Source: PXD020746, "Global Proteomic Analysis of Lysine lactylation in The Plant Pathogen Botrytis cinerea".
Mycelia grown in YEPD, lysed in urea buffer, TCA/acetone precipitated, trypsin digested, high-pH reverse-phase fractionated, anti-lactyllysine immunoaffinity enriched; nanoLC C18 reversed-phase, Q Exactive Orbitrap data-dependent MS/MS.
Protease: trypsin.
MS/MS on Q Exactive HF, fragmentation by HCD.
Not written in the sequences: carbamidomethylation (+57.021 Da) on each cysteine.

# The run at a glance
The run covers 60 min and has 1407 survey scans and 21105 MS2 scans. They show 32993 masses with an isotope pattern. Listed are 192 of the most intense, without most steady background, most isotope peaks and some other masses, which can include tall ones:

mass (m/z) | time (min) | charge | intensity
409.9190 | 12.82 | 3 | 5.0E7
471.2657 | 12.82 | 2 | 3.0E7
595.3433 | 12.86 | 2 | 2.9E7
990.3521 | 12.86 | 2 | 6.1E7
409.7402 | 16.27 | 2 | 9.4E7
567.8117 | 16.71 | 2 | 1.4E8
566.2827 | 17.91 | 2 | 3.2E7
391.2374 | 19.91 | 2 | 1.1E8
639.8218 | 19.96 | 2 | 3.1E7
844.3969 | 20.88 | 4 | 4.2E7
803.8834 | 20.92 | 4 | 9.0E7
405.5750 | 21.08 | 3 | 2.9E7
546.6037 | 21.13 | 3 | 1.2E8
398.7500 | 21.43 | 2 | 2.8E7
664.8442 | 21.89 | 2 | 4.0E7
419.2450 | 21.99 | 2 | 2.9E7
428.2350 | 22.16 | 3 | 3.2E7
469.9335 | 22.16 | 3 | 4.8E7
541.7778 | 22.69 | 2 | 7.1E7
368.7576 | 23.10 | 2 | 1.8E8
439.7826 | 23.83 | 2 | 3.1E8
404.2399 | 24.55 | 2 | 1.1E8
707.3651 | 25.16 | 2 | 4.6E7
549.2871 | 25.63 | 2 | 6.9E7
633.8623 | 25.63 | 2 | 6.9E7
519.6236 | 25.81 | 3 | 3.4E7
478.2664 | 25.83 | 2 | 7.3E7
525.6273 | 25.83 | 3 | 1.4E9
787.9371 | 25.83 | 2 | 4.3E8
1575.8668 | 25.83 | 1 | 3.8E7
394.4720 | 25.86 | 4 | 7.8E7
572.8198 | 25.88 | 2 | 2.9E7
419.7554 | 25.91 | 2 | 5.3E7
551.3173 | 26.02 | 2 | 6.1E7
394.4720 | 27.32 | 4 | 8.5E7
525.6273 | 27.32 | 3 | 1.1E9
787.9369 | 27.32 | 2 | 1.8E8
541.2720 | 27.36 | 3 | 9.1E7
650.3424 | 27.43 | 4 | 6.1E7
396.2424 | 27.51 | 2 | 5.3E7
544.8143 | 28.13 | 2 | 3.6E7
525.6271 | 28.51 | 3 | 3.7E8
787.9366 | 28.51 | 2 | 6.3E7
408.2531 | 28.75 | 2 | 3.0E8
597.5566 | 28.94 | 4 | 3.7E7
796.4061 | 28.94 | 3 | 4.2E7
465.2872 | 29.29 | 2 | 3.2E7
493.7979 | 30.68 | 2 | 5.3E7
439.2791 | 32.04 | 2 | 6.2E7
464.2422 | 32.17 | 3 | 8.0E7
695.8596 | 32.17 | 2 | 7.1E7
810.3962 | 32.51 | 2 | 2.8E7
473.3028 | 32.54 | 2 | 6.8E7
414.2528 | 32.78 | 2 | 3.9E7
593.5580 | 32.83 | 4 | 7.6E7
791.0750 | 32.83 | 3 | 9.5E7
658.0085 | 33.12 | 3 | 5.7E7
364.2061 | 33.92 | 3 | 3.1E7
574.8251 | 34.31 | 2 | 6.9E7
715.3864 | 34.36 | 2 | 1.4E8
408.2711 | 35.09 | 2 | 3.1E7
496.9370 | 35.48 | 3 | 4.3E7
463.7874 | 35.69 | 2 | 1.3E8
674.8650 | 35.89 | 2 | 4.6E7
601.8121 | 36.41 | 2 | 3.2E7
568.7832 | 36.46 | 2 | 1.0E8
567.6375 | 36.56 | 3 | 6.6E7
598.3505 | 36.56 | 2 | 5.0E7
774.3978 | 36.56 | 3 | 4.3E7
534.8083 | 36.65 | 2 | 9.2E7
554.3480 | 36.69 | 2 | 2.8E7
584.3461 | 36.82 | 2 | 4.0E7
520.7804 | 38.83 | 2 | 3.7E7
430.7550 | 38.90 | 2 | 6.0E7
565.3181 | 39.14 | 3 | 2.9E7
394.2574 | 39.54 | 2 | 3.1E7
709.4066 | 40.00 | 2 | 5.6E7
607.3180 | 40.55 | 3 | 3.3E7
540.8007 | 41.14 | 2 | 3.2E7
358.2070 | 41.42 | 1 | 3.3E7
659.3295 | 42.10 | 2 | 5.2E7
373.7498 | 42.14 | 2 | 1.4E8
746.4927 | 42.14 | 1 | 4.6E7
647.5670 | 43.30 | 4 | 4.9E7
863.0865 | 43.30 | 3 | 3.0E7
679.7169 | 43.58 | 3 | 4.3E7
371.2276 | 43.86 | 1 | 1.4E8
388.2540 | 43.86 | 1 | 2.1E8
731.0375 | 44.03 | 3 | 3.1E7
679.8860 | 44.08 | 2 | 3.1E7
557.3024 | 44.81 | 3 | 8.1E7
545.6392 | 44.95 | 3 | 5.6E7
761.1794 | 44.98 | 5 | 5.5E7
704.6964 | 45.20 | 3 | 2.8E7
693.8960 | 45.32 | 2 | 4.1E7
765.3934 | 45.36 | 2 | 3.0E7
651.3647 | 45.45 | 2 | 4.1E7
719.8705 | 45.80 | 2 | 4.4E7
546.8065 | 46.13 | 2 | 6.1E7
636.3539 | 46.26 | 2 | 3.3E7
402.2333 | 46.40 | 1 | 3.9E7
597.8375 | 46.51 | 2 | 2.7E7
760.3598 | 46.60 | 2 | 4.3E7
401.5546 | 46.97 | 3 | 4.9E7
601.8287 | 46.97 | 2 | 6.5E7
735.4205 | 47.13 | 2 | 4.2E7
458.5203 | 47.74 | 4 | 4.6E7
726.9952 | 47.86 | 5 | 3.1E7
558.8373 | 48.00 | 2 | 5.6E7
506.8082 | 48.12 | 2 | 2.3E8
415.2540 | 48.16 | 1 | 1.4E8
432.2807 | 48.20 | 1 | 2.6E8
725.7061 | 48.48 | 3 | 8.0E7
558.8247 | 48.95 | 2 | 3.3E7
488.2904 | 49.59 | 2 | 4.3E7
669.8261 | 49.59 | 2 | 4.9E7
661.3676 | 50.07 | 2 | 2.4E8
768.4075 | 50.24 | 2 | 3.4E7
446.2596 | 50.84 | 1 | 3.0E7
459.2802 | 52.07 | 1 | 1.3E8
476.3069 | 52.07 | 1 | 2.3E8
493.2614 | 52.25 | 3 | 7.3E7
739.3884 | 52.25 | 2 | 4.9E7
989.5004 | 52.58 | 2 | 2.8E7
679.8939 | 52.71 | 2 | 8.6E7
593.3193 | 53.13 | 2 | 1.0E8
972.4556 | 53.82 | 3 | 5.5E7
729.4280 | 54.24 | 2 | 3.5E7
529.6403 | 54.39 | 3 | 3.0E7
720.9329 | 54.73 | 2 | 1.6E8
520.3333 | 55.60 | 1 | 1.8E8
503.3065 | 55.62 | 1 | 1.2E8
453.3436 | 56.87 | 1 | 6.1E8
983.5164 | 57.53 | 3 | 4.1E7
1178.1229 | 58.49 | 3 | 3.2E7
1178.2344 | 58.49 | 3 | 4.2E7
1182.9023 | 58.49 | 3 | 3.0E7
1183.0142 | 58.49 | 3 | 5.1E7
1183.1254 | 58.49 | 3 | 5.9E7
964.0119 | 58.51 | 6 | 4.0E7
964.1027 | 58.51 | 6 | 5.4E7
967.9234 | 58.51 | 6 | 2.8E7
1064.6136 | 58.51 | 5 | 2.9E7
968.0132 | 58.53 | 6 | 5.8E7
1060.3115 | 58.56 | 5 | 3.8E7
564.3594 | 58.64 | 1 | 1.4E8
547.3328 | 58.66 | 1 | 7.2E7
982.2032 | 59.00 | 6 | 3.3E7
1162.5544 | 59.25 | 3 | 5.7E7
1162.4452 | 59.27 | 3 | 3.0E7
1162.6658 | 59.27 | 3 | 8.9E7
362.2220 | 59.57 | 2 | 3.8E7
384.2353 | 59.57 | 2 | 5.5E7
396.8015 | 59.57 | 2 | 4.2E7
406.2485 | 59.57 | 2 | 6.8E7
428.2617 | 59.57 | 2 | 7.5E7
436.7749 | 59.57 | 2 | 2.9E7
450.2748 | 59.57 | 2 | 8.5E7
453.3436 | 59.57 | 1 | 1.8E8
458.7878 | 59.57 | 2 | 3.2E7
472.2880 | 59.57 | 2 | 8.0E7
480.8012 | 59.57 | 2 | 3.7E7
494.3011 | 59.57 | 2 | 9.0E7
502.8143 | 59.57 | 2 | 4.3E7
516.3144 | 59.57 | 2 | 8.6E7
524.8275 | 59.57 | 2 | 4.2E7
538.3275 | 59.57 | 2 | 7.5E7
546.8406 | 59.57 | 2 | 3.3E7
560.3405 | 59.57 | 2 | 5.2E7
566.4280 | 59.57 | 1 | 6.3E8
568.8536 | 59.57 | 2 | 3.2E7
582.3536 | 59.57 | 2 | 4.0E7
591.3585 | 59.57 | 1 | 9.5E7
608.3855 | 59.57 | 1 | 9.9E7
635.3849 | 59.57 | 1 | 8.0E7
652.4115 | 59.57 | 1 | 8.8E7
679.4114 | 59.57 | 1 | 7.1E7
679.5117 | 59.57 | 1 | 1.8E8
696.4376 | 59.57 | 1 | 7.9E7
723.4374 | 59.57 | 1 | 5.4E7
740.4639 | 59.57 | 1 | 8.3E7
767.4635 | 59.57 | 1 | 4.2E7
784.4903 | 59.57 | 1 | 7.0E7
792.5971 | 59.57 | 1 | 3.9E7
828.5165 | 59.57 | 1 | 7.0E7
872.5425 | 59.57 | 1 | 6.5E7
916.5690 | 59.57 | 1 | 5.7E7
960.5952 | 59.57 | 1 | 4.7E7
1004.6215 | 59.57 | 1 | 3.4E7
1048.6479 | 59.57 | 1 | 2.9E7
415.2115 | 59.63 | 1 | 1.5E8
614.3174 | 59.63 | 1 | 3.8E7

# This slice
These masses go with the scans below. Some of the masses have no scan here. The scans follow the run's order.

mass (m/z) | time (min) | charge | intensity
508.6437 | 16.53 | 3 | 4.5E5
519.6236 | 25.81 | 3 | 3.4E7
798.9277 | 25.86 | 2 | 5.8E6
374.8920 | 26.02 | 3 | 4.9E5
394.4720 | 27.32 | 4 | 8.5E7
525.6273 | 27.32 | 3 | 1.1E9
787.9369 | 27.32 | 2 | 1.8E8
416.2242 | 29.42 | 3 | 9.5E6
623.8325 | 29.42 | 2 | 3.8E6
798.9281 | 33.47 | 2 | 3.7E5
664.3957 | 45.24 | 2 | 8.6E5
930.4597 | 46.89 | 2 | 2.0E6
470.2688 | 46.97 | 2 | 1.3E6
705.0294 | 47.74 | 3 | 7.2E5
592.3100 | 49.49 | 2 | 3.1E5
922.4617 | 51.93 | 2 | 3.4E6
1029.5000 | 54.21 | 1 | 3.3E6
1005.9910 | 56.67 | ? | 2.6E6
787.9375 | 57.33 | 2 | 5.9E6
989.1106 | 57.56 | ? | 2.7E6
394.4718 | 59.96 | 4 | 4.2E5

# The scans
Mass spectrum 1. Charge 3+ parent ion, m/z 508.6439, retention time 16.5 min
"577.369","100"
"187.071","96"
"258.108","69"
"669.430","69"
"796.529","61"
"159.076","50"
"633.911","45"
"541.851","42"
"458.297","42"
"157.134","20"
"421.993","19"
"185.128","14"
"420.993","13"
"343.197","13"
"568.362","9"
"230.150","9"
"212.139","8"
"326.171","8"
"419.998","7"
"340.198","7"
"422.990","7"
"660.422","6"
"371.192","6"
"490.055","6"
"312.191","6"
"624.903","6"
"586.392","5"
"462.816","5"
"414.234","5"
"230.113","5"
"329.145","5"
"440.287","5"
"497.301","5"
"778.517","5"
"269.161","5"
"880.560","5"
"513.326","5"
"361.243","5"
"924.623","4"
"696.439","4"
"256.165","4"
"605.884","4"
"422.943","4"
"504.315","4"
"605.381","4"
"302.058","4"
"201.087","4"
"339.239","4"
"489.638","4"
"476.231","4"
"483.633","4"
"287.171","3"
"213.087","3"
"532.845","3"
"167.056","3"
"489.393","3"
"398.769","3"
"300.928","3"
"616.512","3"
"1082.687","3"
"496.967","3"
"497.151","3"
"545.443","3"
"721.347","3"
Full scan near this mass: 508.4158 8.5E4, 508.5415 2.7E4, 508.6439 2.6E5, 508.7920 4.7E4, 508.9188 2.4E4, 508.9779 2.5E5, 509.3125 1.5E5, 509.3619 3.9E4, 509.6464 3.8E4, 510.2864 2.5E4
Call: GEALAGTKPLKPK[hydroxyisobutyryl]K [very likely]
Labelled peaks:
157.13,AL-CO internal
159.08,a2+
185.13,AL internal
187.07,b2+
201.09,EA internal
212.14,TK-H2O internal
230.11,a3+
230.15,TK internal
256.17,ALA internal
258.11,b3+
269.16,GTK-H2O internal
287.17,GTK internal
312.19,PK[hydroxyisobutyryl] internal
339.24,KPL internal
343.20,a4+
361.24,y2+
371.19,b4+
398.77,y6++
422.94,y11+++
440.29,y3-H2O+
458.30,y3+
462.82,y7++
489.64,y13+++
532.85,y9-H2O++
541.85,y9++
568.36,y10-H2O++
577.37,y10++
586.39,y4+
624.90,y11-H2O++
633.91,y11++
660.42,y12-H2O++
669.43,y12++
796.53,y6+
924.62,y7+
1082.69,y9+

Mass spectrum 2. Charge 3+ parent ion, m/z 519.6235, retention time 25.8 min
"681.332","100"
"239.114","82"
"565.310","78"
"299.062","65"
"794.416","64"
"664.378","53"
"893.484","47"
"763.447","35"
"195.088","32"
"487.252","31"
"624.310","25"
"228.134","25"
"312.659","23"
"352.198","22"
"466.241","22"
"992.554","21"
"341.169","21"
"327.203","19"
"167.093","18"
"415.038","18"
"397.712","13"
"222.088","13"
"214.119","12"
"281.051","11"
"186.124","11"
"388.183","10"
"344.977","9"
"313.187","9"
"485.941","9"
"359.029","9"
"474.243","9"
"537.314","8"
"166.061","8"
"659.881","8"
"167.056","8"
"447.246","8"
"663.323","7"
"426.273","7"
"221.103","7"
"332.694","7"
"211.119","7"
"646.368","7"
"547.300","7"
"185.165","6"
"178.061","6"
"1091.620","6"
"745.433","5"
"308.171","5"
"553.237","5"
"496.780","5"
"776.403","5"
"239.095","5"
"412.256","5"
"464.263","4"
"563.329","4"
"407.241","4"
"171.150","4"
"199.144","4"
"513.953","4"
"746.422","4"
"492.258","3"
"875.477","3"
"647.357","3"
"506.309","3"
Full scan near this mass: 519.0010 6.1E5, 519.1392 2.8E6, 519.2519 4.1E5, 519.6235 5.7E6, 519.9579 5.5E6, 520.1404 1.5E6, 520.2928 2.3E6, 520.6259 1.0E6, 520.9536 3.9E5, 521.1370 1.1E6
Call: THINVVVIGHVD[Dehydrated]SGK [likely]; else THINVVVIGHVDS[Dehydrated]GK [long shot]
Labelled peaks (best match):
167.09,GH-CO internal
171.15,VV-CO internal
186.12,y2-H2O+
195.09,GH internal
199.14,VV internal
211.12,a2+
214.12,NV internal
221.10,b2-H2O+
228.13,IN internal
239.11,b2+
308.17,IGH internal
312.66,y6++
313.19,NVV internal
327.20,INV internal
332.69,b6++
341.17,y7++
352.20,b3+
388.18,y4+
397.71,y8++
407.24,VIGH internal
412.26,NVVV internal
426.27,INVV internal
447.25,y9++
464.26,HINV internal
466.24,b4+
485.94,y14+++
487.25,y5+
496.78,y10++
513.95,prec-NH3+++
537.31,y11-H2O++
547.30,b5-H2O+
565.31,b5+
624.31,y6+
646.37,b6-H2O+
647.36,b6-NH3+
659.88,y13++
663.32,y7-H2O+
664.38,b6+
681.33,y7+
745.43,b7-H2O+
746.42,b7-NH3+
763.45,b7+
776.40,y8-H2O+
794.42,y8+
875.48,y9-H2O+
893.48,y9+
992.55,y10+
1091.62,y11+

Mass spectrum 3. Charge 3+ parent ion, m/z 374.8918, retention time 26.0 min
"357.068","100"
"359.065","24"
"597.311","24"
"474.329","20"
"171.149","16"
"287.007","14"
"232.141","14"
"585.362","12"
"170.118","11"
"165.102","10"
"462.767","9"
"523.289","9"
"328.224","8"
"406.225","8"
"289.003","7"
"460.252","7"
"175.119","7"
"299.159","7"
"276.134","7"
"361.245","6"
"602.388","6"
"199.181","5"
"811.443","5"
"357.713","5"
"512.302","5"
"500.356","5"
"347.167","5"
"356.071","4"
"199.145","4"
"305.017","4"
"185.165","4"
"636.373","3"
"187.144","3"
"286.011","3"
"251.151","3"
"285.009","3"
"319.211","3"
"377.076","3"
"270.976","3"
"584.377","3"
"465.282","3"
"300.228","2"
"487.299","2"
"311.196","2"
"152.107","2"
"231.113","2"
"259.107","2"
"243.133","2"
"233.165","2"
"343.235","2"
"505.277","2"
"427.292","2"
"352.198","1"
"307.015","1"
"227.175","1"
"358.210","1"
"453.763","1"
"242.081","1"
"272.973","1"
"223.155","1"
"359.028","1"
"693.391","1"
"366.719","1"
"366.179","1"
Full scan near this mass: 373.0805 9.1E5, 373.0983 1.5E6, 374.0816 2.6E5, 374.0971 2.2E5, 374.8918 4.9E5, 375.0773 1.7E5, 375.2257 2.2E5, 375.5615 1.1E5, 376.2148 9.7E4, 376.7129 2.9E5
Call: VVLK[hydroxyisobutyryl]HLDGR [very likely]
Labelled peaks:
171.15,a2+
175.12,y1+
199.15,b2+
232.14,y2+
299.16,y5++
347.17,y3+
366.18,HLD internal
406.23,y6++
427.29,VLK[hydroxyisobutyryl] internal
453.76,y7-H2O++
460.25,y4+
462.77,y7++
465.28,LK[hydroxyisobutyryl]H internal
512.30,y8++
597.31,y5+
811.44,y6+

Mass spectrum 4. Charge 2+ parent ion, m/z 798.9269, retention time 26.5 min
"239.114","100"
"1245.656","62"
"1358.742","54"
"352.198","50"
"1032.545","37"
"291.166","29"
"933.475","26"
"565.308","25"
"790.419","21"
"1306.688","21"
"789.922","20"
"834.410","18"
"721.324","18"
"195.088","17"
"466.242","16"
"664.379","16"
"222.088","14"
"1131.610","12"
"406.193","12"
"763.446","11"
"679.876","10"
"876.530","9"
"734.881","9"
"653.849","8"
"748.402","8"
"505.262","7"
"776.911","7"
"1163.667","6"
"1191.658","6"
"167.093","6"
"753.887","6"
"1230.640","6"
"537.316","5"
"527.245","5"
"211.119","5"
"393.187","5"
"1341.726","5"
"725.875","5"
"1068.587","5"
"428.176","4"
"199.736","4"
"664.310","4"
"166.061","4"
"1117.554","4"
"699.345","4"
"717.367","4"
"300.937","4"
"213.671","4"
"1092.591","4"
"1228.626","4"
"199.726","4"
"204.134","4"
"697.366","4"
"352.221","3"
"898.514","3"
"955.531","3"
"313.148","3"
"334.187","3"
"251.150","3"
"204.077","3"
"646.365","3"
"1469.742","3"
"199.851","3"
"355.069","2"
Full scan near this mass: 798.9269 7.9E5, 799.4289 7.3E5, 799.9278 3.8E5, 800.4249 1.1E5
Call: unknown

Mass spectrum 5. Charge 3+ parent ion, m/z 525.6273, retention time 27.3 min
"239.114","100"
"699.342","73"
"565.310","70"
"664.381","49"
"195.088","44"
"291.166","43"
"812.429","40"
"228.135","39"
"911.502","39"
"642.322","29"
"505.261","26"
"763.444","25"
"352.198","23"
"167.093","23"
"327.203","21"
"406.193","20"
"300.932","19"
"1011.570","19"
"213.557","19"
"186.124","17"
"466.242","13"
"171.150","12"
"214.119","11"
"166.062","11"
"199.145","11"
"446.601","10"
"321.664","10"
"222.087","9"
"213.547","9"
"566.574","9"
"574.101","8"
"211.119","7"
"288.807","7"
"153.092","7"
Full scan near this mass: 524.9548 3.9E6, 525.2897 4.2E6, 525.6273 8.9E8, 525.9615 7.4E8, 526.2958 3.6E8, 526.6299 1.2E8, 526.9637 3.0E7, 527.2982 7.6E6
Call: THINVVVIGHVDSGK [near certain]
Labelled peaks:
171.15,VV-CO internal
186.12,y2-H2O+
195.09,y4-NH3++
199.15,VV internal
211.12,a2+
214.12,NV internal
228.14,IN internal
239.11,b2+
291.17,y3+
321.66,y6++
327.20,INV internal
352.20,b3+
406.19,y4+
466.24,b4+
505.26,y5+
565.31,b5+
642.32,y6+
664.38,b6+
699.34,y7+
763.44,b7+
812.43,y8+
911.50,y9+

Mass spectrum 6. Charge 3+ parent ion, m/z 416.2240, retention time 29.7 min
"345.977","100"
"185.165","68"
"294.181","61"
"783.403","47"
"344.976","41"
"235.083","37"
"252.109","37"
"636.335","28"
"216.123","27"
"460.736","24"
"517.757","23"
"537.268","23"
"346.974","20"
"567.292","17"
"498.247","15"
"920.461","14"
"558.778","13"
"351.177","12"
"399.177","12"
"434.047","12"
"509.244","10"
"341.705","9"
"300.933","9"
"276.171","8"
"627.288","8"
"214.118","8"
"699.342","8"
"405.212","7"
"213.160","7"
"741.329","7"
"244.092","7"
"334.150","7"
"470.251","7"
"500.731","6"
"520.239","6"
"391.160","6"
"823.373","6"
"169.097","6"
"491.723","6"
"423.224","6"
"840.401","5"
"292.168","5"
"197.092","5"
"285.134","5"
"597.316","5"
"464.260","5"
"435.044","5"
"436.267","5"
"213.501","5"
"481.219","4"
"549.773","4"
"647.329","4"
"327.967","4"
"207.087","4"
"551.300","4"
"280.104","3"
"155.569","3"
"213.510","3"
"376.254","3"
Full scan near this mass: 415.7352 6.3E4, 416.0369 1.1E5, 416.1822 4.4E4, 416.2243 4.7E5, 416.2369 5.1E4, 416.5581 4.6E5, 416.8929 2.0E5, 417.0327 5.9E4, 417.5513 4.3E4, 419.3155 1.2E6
Call: LVNHFVNEFK [near certain]
Labelled peaks:
185.17,a2+
213.16,b2+
214.12,VN internal
244.09,NE internal
252.11,NH internal
276.17,y2-H2O+
285.13,HF internal
294.18,y2+
351.18,VNH internal
391.16,NEF internal
399.18,NHF internal
405.21,y3-H2O+
423.22,y3+
436.27,a4+
460.74,y7++
464.26,b4+
498.25,VNHF internal
509.24,y8-NH3++
517.76,y8++
520.24,y4-NH3+
537.27,y4+
558.78,y9-NH3++
567.29,y9++
636.34,y5+
783.40,y6+
920.46,y7+

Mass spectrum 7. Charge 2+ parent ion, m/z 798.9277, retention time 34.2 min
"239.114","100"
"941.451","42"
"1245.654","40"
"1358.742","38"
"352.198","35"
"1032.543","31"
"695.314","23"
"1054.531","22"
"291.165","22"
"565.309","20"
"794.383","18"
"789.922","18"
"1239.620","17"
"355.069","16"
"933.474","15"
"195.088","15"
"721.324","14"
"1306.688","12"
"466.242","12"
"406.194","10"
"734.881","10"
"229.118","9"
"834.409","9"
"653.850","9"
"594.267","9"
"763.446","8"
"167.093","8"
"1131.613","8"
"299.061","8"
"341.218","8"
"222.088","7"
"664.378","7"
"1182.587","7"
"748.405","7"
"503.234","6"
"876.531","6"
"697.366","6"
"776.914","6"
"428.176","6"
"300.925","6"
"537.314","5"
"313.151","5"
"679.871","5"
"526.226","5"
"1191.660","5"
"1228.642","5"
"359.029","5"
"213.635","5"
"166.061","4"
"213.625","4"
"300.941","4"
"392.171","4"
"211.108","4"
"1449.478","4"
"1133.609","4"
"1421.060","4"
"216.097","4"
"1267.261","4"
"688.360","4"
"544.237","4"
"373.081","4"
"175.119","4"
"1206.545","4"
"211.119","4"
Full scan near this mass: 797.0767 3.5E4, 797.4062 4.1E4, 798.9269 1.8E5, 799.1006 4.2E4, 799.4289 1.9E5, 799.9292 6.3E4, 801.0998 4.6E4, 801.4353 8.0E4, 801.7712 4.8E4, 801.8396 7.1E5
Compared with scan 5, the neutral mass is about 21.98 Da heavier. Shared peaks include scan 5's b2+, b3+, b4+, b5+, b6+, b7+ and y3+. Shifted by that mass: scan 5's y4+ to 428.18, y7+ to 721.32, y8+ to 834.41, y9+ to 933.47.
Call: THINVVVIGHVDSGK with a sodium ion in place of a proton (+21.982 Da) (unlocalised) [very likely]
Labelled peaks:
167.09,GH-CO internal
195.09,GH internal
211.12,a2+
239.11,b2+
291.17,y3+
352.20,b3+
428.18,y4+
466.24,b4+
537.31,a5+
565.31,b5+
653.85,b12++
664.38,b6+
679.87,y13++
688.36,b13-H2O++
697.37,b13++
721.32,y7+
748.41,y14++
763.45,b7+
789.92,prec-H2O++
834.41,y8+
876.53,b8+
933.47,y9+
1032.54,y10+
1131.61,y11+
1245.65,y12+
1306.69,b12+
1358.74,y13+

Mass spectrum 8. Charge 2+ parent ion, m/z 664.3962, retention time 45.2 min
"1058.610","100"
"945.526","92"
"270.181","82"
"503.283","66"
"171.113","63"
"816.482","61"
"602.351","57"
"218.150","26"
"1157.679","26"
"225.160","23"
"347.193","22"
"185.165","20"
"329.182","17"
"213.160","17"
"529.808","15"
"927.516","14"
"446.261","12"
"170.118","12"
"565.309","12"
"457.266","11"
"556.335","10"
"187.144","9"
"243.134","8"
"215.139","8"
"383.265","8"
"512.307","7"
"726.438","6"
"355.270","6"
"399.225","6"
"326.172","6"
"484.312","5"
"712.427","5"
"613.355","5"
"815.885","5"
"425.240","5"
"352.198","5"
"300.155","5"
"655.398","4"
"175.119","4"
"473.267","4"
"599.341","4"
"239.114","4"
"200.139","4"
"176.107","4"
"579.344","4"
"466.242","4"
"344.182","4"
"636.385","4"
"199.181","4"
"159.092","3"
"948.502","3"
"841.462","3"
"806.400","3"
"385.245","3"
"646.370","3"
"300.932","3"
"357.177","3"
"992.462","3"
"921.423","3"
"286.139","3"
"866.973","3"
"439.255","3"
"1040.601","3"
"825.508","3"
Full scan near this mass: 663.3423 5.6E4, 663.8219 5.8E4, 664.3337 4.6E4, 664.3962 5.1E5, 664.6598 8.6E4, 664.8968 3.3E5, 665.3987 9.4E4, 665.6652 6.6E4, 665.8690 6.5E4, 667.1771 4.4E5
Call: GIVLEK[hydroxyisobutyryl]VGVEAK [very likely]
Labelled peaks:
171.11,b2+
185.17,IV-CO internal
200.14,y2-H2O+
213.16,IV internal
215.14,LE-CO internal
218.15,y2+
243.13,LE internal
270.18,b3+
286.14,GVE internal
300.16,VEA internal
326.17,EK[hydroxyisobutyryl]-H2O internal
329.18,y3-H2O+
344.18,EK[hydroxyisobutyryl] internal
347.19,y3+
355.27,a4+
357.18,GVEA internal
383.27,b4+
439.26,LEK[hydroxyisobutyryl]-H2O internal
446.26,y4+
457.27,LEK[hydroxyisobutyryl] internal
473.27,y8++
484.31,a5+
503.28,y5+
512.31,b5+
529.81,y9++
556.34,VLEK[hydroxyisobutyryl] internal
579.34,y10++
602.35,y6+
726.44,b6+
816.48,y7+
825.51,b7+
927.52,y8-H2O+
945.53,y8+
1040.60,y9-H2O+
1058.61,y9+
1157.68,y10+

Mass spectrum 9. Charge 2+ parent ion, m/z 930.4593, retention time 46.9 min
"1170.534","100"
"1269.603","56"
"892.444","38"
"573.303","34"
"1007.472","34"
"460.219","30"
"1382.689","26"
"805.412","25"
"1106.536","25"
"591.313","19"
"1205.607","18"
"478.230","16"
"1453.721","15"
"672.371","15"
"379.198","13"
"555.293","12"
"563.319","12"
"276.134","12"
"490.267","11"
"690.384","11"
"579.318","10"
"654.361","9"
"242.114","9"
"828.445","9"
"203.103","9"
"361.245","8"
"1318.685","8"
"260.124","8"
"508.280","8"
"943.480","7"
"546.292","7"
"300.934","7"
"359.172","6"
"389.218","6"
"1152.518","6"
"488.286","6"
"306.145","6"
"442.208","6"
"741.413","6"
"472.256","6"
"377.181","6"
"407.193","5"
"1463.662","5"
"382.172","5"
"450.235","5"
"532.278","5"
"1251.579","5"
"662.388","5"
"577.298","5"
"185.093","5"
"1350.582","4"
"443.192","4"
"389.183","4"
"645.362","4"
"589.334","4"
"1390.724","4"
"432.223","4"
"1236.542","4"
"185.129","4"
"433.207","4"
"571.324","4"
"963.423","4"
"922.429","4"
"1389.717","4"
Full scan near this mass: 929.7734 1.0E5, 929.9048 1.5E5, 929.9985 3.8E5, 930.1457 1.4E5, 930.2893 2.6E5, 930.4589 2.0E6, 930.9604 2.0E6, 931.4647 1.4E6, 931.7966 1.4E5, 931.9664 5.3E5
Call: TTGFALVYDSPEAM[Oxidation]K[hydroxyisobutyryl]K [very likely]
Labelled peaks:
185.09,b2-H2O+
185.13,AL internal
203.10,b2+
242.11,b3-H2O+
260.12,b3+
276.13,GFA internal
306.15,TGF internal
361.25,y2+
377.18,TGFA internal
379.20,a4+
389.18,b4-H2O+
389.22,GFAL internal
407.19,b4+
450.24,a5+
460.22,b5-H2O+
478.23,b5+
490.27,y3-H2O+
508.28,y3+
563.32,a6+
573.30,b6-H2O+
579.32,y4+
591.31,b6+
662.39,a7+
672.37,b7-H2O+
690.38,b7+
741.41,y6-CH4SO+
805.41,y6+
828.45,y7-CH4SO+
892.44,y7+
1007.47,y8+
1106.54,y9-CH4SO+
1152.52,y9-H2O+
1170.53,y9+
1205.61,y10-CH4SO+
1269.60,y10+
1318.69,y11-CH4SO+
1382.69,y11+
1389.72,y12-CH4SO+
1390.72,y12-CH4SO+ M+1
1453.72,y12+

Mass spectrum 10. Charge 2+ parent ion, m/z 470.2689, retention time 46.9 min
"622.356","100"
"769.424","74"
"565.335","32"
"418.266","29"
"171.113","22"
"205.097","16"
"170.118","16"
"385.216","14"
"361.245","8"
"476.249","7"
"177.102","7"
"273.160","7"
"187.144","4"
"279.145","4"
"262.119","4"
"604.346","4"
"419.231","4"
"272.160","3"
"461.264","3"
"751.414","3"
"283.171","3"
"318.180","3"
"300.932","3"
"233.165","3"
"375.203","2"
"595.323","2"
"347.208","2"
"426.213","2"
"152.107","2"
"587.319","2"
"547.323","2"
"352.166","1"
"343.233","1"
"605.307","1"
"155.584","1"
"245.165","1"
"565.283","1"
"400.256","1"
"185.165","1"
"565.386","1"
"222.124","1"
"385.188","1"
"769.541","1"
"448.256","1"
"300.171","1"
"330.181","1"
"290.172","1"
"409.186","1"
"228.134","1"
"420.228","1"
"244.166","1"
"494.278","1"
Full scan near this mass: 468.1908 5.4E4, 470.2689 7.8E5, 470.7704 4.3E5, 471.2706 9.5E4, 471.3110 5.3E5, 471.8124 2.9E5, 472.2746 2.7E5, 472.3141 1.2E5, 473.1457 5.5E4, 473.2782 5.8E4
Call: GLFGFGK[hydroxyisobutyryl]K [very likely]
Labelled peaks:
171.11,b2+
177.10,FG-CO internal
205.10,FG internal
244.17,GK[hydroxyisobutyryl]-CO internal
262.12,GFG internal
272.16,GK[hydroxyisobutyryl] internal
283.17,y4++
300.17,b3-H2O+
318.18,b3+
343.23,y2-H2O+
347.21,a4+
352.17,FGF internal
361.25,y2+
375.20,b4+
385.22,y6++
400.26,y3-H2O+
409.19,FGFG internal
418.27,y3+
419.23,FGK[hydroxyisobutyryl] internal
461.26,prec-H2O++
476.25,GFGK[hydroxyisobutyryl] internal
547.32,y4-H2O+
565.34,y4+
622.36,y5+
769.42,y6+

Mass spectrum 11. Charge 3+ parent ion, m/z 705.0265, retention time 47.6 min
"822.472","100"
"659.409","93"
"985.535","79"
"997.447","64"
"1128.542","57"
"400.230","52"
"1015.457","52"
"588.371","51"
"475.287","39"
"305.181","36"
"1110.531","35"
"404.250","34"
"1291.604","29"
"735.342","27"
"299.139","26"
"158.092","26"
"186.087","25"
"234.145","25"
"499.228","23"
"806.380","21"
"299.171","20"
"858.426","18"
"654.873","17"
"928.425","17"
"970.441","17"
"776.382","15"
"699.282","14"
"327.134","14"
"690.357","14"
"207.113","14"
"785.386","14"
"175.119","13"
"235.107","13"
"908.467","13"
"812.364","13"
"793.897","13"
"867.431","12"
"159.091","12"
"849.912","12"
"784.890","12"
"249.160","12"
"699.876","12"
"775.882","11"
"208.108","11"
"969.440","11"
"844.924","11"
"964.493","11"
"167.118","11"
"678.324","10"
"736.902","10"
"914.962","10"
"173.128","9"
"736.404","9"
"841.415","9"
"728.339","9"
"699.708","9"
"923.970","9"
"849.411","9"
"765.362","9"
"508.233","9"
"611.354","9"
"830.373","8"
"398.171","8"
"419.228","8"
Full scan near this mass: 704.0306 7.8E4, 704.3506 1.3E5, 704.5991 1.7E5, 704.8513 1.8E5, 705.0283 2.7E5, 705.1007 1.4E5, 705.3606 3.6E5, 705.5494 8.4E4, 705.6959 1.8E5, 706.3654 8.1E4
Call: NAIGAHGGSYSIYYALAVASK [near certain]
Labelled peaks:
158.09,a2+
186.09,b2+
207.11,YA-CO internal
234.15,y2+
235.11,YA internal
299.14,YY-CO internal
299.17,b3+
305.18,y3+
327.13,YY internal
398.17,YYA internal
404.25,y4+
419.23,YALA internal
475.29,y5+
499.23,b11-H2O++
508.23,b11++
588.37,y6+
659.41,y7+
678.32,b8+
765.36,b9+
822.47,y8+
928.43,b10+
964.49,y19++
985.54,y9+
997.45,b11-H2O+
1015.46,b11+
1110.53,b12-H2O+
1128.54,b12+
1291.60,b13+

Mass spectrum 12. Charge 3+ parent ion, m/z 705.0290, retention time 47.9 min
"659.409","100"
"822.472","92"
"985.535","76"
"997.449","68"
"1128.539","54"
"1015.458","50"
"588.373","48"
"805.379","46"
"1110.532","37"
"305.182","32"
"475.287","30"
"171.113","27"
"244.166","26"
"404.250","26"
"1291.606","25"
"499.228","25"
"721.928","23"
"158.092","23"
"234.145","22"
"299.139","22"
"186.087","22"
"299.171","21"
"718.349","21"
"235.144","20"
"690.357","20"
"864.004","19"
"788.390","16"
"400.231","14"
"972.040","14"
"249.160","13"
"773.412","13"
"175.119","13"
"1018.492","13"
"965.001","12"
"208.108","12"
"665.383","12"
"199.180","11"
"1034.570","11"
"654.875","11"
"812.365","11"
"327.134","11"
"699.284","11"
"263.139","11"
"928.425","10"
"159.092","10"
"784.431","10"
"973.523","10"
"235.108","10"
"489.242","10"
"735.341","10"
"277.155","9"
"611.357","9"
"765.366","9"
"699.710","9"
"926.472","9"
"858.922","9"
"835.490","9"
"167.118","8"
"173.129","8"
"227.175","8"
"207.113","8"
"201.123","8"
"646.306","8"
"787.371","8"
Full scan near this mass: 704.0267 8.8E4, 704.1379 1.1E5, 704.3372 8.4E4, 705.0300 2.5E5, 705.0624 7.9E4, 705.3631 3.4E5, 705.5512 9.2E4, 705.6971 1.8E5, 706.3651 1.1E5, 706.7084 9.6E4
The same precursor as scan 11 and at about the same time. Recurring here: that scan's y2+, y3+, y4+, y5+, y6+, y7+, y8+ and y9+.
Call: NAIGAHGGSYSIYYALAVASK [near certain]
Labelled peaks:
158.09,a2+
171.11,IG internal
173.13,SI-CO internal
186.09,b2+
201.12,SI internal
207.11,YA-CO internal
234.15,y2+
235.11,YA internal
249.16,IY-CO internal
277.16,IY internal
299.14,YY-CO internal
299.17,b3+
305.18,y3+
327.13,YY internal
404.25,y4+
475.29,y5+
499.23,b11-H2O++
588.37,y6+
646.31,b13++
659.41,y7+
765.37,b9+
822.47,y8+
928.43,b10+
985.54,y9+
997.45,b11-H2O+
1015.46,b11+
1110.53,b12-H2O+
1128.54,b12+
1291.61,b13+

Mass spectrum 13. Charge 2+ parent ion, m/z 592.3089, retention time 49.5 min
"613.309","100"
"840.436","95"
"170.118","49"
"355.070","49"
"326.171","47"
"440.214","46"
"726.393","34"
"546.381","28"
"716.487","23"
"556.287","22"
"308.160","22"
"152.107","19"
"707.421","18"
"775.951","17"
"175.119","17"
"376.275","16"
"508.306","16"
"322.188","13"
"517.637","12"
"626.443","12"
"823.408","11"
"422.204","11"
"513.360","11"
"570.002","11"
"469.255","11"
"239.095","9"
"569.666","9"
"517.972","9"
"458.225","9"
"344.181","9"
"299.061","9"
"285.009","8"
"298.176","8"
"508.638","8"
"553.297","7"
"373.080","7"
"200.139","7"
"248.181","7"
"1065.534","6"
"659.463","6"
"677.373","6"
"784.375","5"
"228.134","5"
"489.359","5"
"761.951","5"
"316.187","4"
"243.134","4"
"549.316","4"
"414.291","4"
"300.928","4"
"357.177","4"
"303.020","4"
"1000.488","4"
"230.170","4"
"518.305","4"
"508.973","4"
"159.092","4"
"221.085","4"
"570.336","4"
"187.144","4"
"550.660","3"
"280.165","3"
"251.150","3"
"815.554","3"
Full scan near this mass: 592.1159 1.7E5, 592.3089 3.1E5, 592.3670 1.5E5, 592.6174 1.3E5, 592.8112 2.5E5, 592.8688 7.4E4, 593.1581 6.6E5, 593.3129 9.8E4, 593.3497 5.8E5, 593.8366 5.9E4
Call: EK[hydroxyisobutyryl]NLGSFFR [very likely]
Labelled peaks:
175.12,y1+
200.14,NL-CO internal
228.13,NL internal
316.19,a2+
322.19,y2+
326.17,b2-H2O+
344.18,b2+
440.21,b3-H2O+
458.23,b3+
469.26,y3+
553.30,b4-H2O+
556.29,y4+
613.31,y5+
726.39,y6+
823.41,y7-NH3+
840.44,y7+

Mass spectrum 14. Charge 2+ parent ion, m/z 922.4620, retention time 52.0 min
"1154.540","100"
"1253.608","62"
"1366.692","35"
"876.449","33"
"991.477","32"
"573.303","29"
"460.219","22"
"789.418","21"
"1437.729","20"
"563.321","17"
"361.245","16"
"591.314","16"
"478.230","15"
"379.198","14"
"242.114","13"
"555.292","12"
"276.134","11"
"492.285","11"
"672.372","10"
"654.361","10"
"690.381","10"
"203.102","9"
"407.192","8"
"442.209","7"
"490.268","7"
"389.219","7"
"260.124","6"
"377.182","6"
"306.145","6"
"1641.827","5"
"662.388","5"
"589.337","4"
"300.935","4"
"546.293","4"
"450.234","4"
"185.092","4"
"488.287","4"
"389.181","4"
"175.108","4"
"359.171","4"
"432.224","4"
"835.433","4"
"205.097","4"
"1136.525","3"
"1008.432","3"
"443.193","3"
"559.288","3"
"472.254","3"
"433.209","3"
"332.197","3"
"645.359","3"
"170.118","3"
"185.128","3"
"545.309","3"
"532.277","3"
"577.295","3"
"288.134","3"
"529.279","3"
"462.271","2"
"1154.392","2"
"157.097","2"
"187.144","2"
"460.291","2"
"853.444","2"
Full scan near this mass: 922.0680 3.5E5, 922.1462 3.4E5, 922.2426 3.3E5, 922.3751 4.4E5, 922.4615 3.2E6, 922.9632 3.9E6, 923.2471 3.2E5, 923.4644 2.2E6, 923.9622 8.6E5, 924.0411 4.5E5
Relative to scan 9, this peptide measures about 15.99 Da lighter. Shared peaks include that scan's b2+, b3+, b4+, b5+, b6+, b7+ and y2+. Shifted by that mass: scan 9's y3+ to 492.29, y4+ to 563.32, y6+ to 789.42, y7+ to 876.45, y8+ to 991.48.
Call: TTGFALVYDSPEAMK[hydroxyisobutyryl]K [very likely]
Labelled peaks:
175.11,a2+
185.09,b2-H2O+
185.13,AL internal
203.10,b2+
205.10,GF internal
242.11,b3-H2O+
260.12,b3+
276.13,GFA internal
288.13,TGF-H2O internal
306.15,TGF internal
332.20,FAL internal
361.25,y2+
377.18,TGFA internal
379.20,a4+
389.18,b4-H2O+
389.22,GFAL internal
407.19,b4+
450.23,a5+
460.22,b5-H2O+
478.23,b5+
492.29,y3+
545.31,y4-H2O+
546.29,y4-NH3+
563.32,y4+
573.30,b6-H2O+
591.31,b6+
662.39,a7+
672.37,b7-H2O+
690.38,b7+
789.42,y6+
835.43,b8-H2O+
853.44,b8+
876.45,y7+
991.48,y8+
1136.53,y9-H2O+
1154.54,y9+
1253.61,y10+
1366.69,y11+
1437.73,y12+
1641.83,y14+

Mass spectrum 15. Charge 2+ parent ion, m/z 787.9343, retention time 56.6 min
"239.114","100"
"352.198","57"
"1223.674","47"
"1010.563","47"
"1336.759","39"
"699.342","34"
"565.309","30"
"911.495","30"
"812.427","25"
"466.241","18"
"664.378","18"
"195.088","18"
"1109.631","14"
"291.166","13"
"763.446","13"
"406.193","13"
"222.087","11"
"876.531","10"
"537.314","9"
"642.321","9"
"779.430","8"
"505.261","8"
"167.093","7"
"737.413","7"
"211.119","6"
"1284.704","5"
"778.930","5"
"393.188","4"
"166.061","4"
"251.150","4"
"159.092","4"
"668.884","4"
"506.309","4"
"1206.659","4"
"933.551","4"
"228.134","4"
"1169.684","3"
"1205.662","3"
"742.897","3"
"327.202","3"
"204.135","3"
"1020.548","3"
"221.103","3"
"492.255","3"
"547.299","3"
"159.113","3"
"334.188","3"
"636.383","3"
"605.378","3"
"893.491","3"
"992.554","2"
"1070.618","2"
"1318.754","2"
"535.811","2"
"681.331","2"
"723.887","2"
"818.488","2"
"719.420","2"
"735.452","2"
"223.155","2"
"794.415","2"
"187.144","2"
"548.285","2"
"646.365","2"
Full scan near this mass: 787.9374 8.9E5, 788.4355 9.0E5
The same neutral mass as scan 5, at another charge, but 29 min later. The peaks in common include that scan's b7+, y3+, y4+, y5+, y6+, y7+, y8+ and y9+.
Call: THINVVVIGHVDSGK [near certain]
Labelled peaks:
167.09,GH-CO internal
195.09,GH internal
204.14,y2+
211.12,a2+
221.10,b2-H2O+
223.16,HI-CO internal
228.13,IN internal
239.11,b2+
251.15,HI internal
291.17,y3+
327.20,INV internal
334.19,b3-H2O+
352.20,b3+
406.19,y4+
466.24,b4+
505.26,y5+
535.81,b10++
537.31,a5+
547.30,b5-H2O+
548.29,b5-NH3+
565.31,b5+
636.38,a6+
642.32,y6+
646.37,b6-H2O+
664.38,b6+
668.88,y13++
681.33,y7-H2O+
699.34,y7+
735.45,a7+
737.41,y14++
763.45,b7+
778.93,prec-H2O++
779.43,prec-NH3++
794.42,y8-H2O+
812.43,y8+
876.53,b8+
893.49,y9-H2O+
911.50,y9+
933.55,b9+
992.55,y10-H2O+
1010.56,y10+
1070.62,b10+
1109.63,y11+
1169.68,b11+
1205.66,y12-H2O+
1206.66,y12-H2O+ M+1
1223.67,y12+
1284.70,b12+
1318.75,y13-H2O+
1336.76,y13+

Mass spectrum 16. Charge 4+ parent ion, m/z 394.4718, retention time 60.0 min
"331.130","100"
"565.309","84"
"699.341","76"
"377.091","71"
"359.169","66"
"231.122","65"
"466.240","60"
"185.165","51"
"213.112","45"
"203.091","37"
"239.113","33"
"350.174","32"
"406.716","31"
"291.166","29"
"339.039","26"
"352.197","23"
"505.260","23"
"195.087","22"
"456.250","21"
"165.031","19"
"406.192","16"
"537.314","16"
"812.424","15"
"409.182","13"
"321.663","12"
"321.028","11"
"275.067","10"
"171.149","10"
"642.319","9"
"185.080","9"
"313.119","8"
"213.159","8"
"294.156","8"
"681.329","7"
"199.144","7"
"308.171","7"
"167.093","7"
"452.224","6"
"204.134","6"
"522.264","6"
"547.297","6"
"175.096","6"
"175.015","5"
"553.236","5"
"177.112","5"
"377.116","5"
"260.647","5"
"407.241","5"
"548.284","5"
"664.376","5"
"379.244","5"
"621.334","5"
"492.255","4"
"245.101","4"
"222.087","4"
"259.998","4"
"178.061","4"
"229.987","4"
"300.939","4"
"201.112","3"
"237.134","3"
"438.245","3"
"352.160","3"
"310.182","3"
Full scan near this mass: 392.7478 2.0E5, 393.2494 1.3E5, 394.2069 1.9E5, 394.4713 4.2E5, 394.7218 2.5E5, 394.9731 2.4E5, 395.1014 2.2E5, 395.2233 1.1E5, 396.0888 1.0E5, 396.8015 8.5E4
Same neutral mass as scan 5, at another charge, but 33 min later. Recurring here: that scan's b6+, y3+, y4+, y5+, y6+, y6++, y7+ and y8+.
Call: THINVVVIGHVDSGK [near certain]
Labelled peaks:
171.15,VV-CO internal
185.17,VI-CO internal
195.09,y4-NH3++
199.14,VV internal
204.13,y2+
213.16,VI internal
237.13,HV internal
239.11,b2+
291.17,y3+
294.16,GHV internal
308.17,IGH internal
321.66,y6++
350.17,y7++
352.16,HVD internal
352.20,b3+
406.19,y4+
406.72,y8++
407.24,VIGH internal
409.18,GHVD internal
438.25,a4+
456.25,y9++
466.24,b4+
505.26,y5+
537.31,a5+
547.30,b5-H2O+
548.28,b5-NH3+
565.31,b5+
642.32,y6+
664.38,b6+
681.33,y7-H2O+
699.34,y7+
812.42,y8+

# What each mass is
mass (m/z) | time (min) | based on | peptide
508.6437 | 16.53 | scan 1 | GEALAGTKPLKPK[hydroxyisobutyryl]K
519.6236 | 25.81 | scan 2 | THINVVVIGHVD[Dehydrated]SGK (site uncertain)
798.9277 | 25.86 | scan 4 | unassigned
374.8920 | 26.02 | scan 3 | VVLK[hydroxyisobutyryl]HLDGR
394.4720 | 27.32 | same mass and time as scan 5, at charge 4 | THINVVVIGHVDSGK
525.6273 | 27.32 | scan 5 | THINVVVIGHVDSGK
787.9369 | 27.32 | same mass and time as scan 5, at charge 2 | THINVVVIGHVDSGK
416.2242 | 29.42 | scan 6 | LVNHFVNEFK
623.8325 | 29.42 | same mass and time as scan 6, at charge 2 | LVNHFVNEFK
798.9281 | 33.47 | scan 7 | THINVVVIGHVDSGK + a sodium ion in place of a proton (+21.982 Da) (site open)
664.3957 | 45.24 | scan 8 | GIVLEK[hydroxyisobutyryl]VGVEAK
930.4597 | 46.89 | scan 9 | TTGFALVYDSPEAM[Oxidation]K[hydroxyisobutyryl]K
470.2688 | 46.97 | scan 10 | GLFGFGK[hydroxyisobutyryl]K
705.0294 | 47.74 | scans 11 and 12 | NAIGAHGGSYSIYYALAVASK
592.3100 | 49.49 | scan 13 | EK[hydroxyisobutyryl]NLGSFFR
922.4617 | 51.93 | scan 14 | TTGFALVYDSPEAMK[hydroxyisobutyryl]K
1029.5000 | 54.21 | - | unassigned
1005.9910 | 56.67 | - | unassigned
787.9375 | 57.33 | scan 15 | THINVVVIGHVDSGK
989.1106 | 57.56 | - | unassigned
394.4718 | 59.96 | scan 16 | THINVVVIGHVDSGK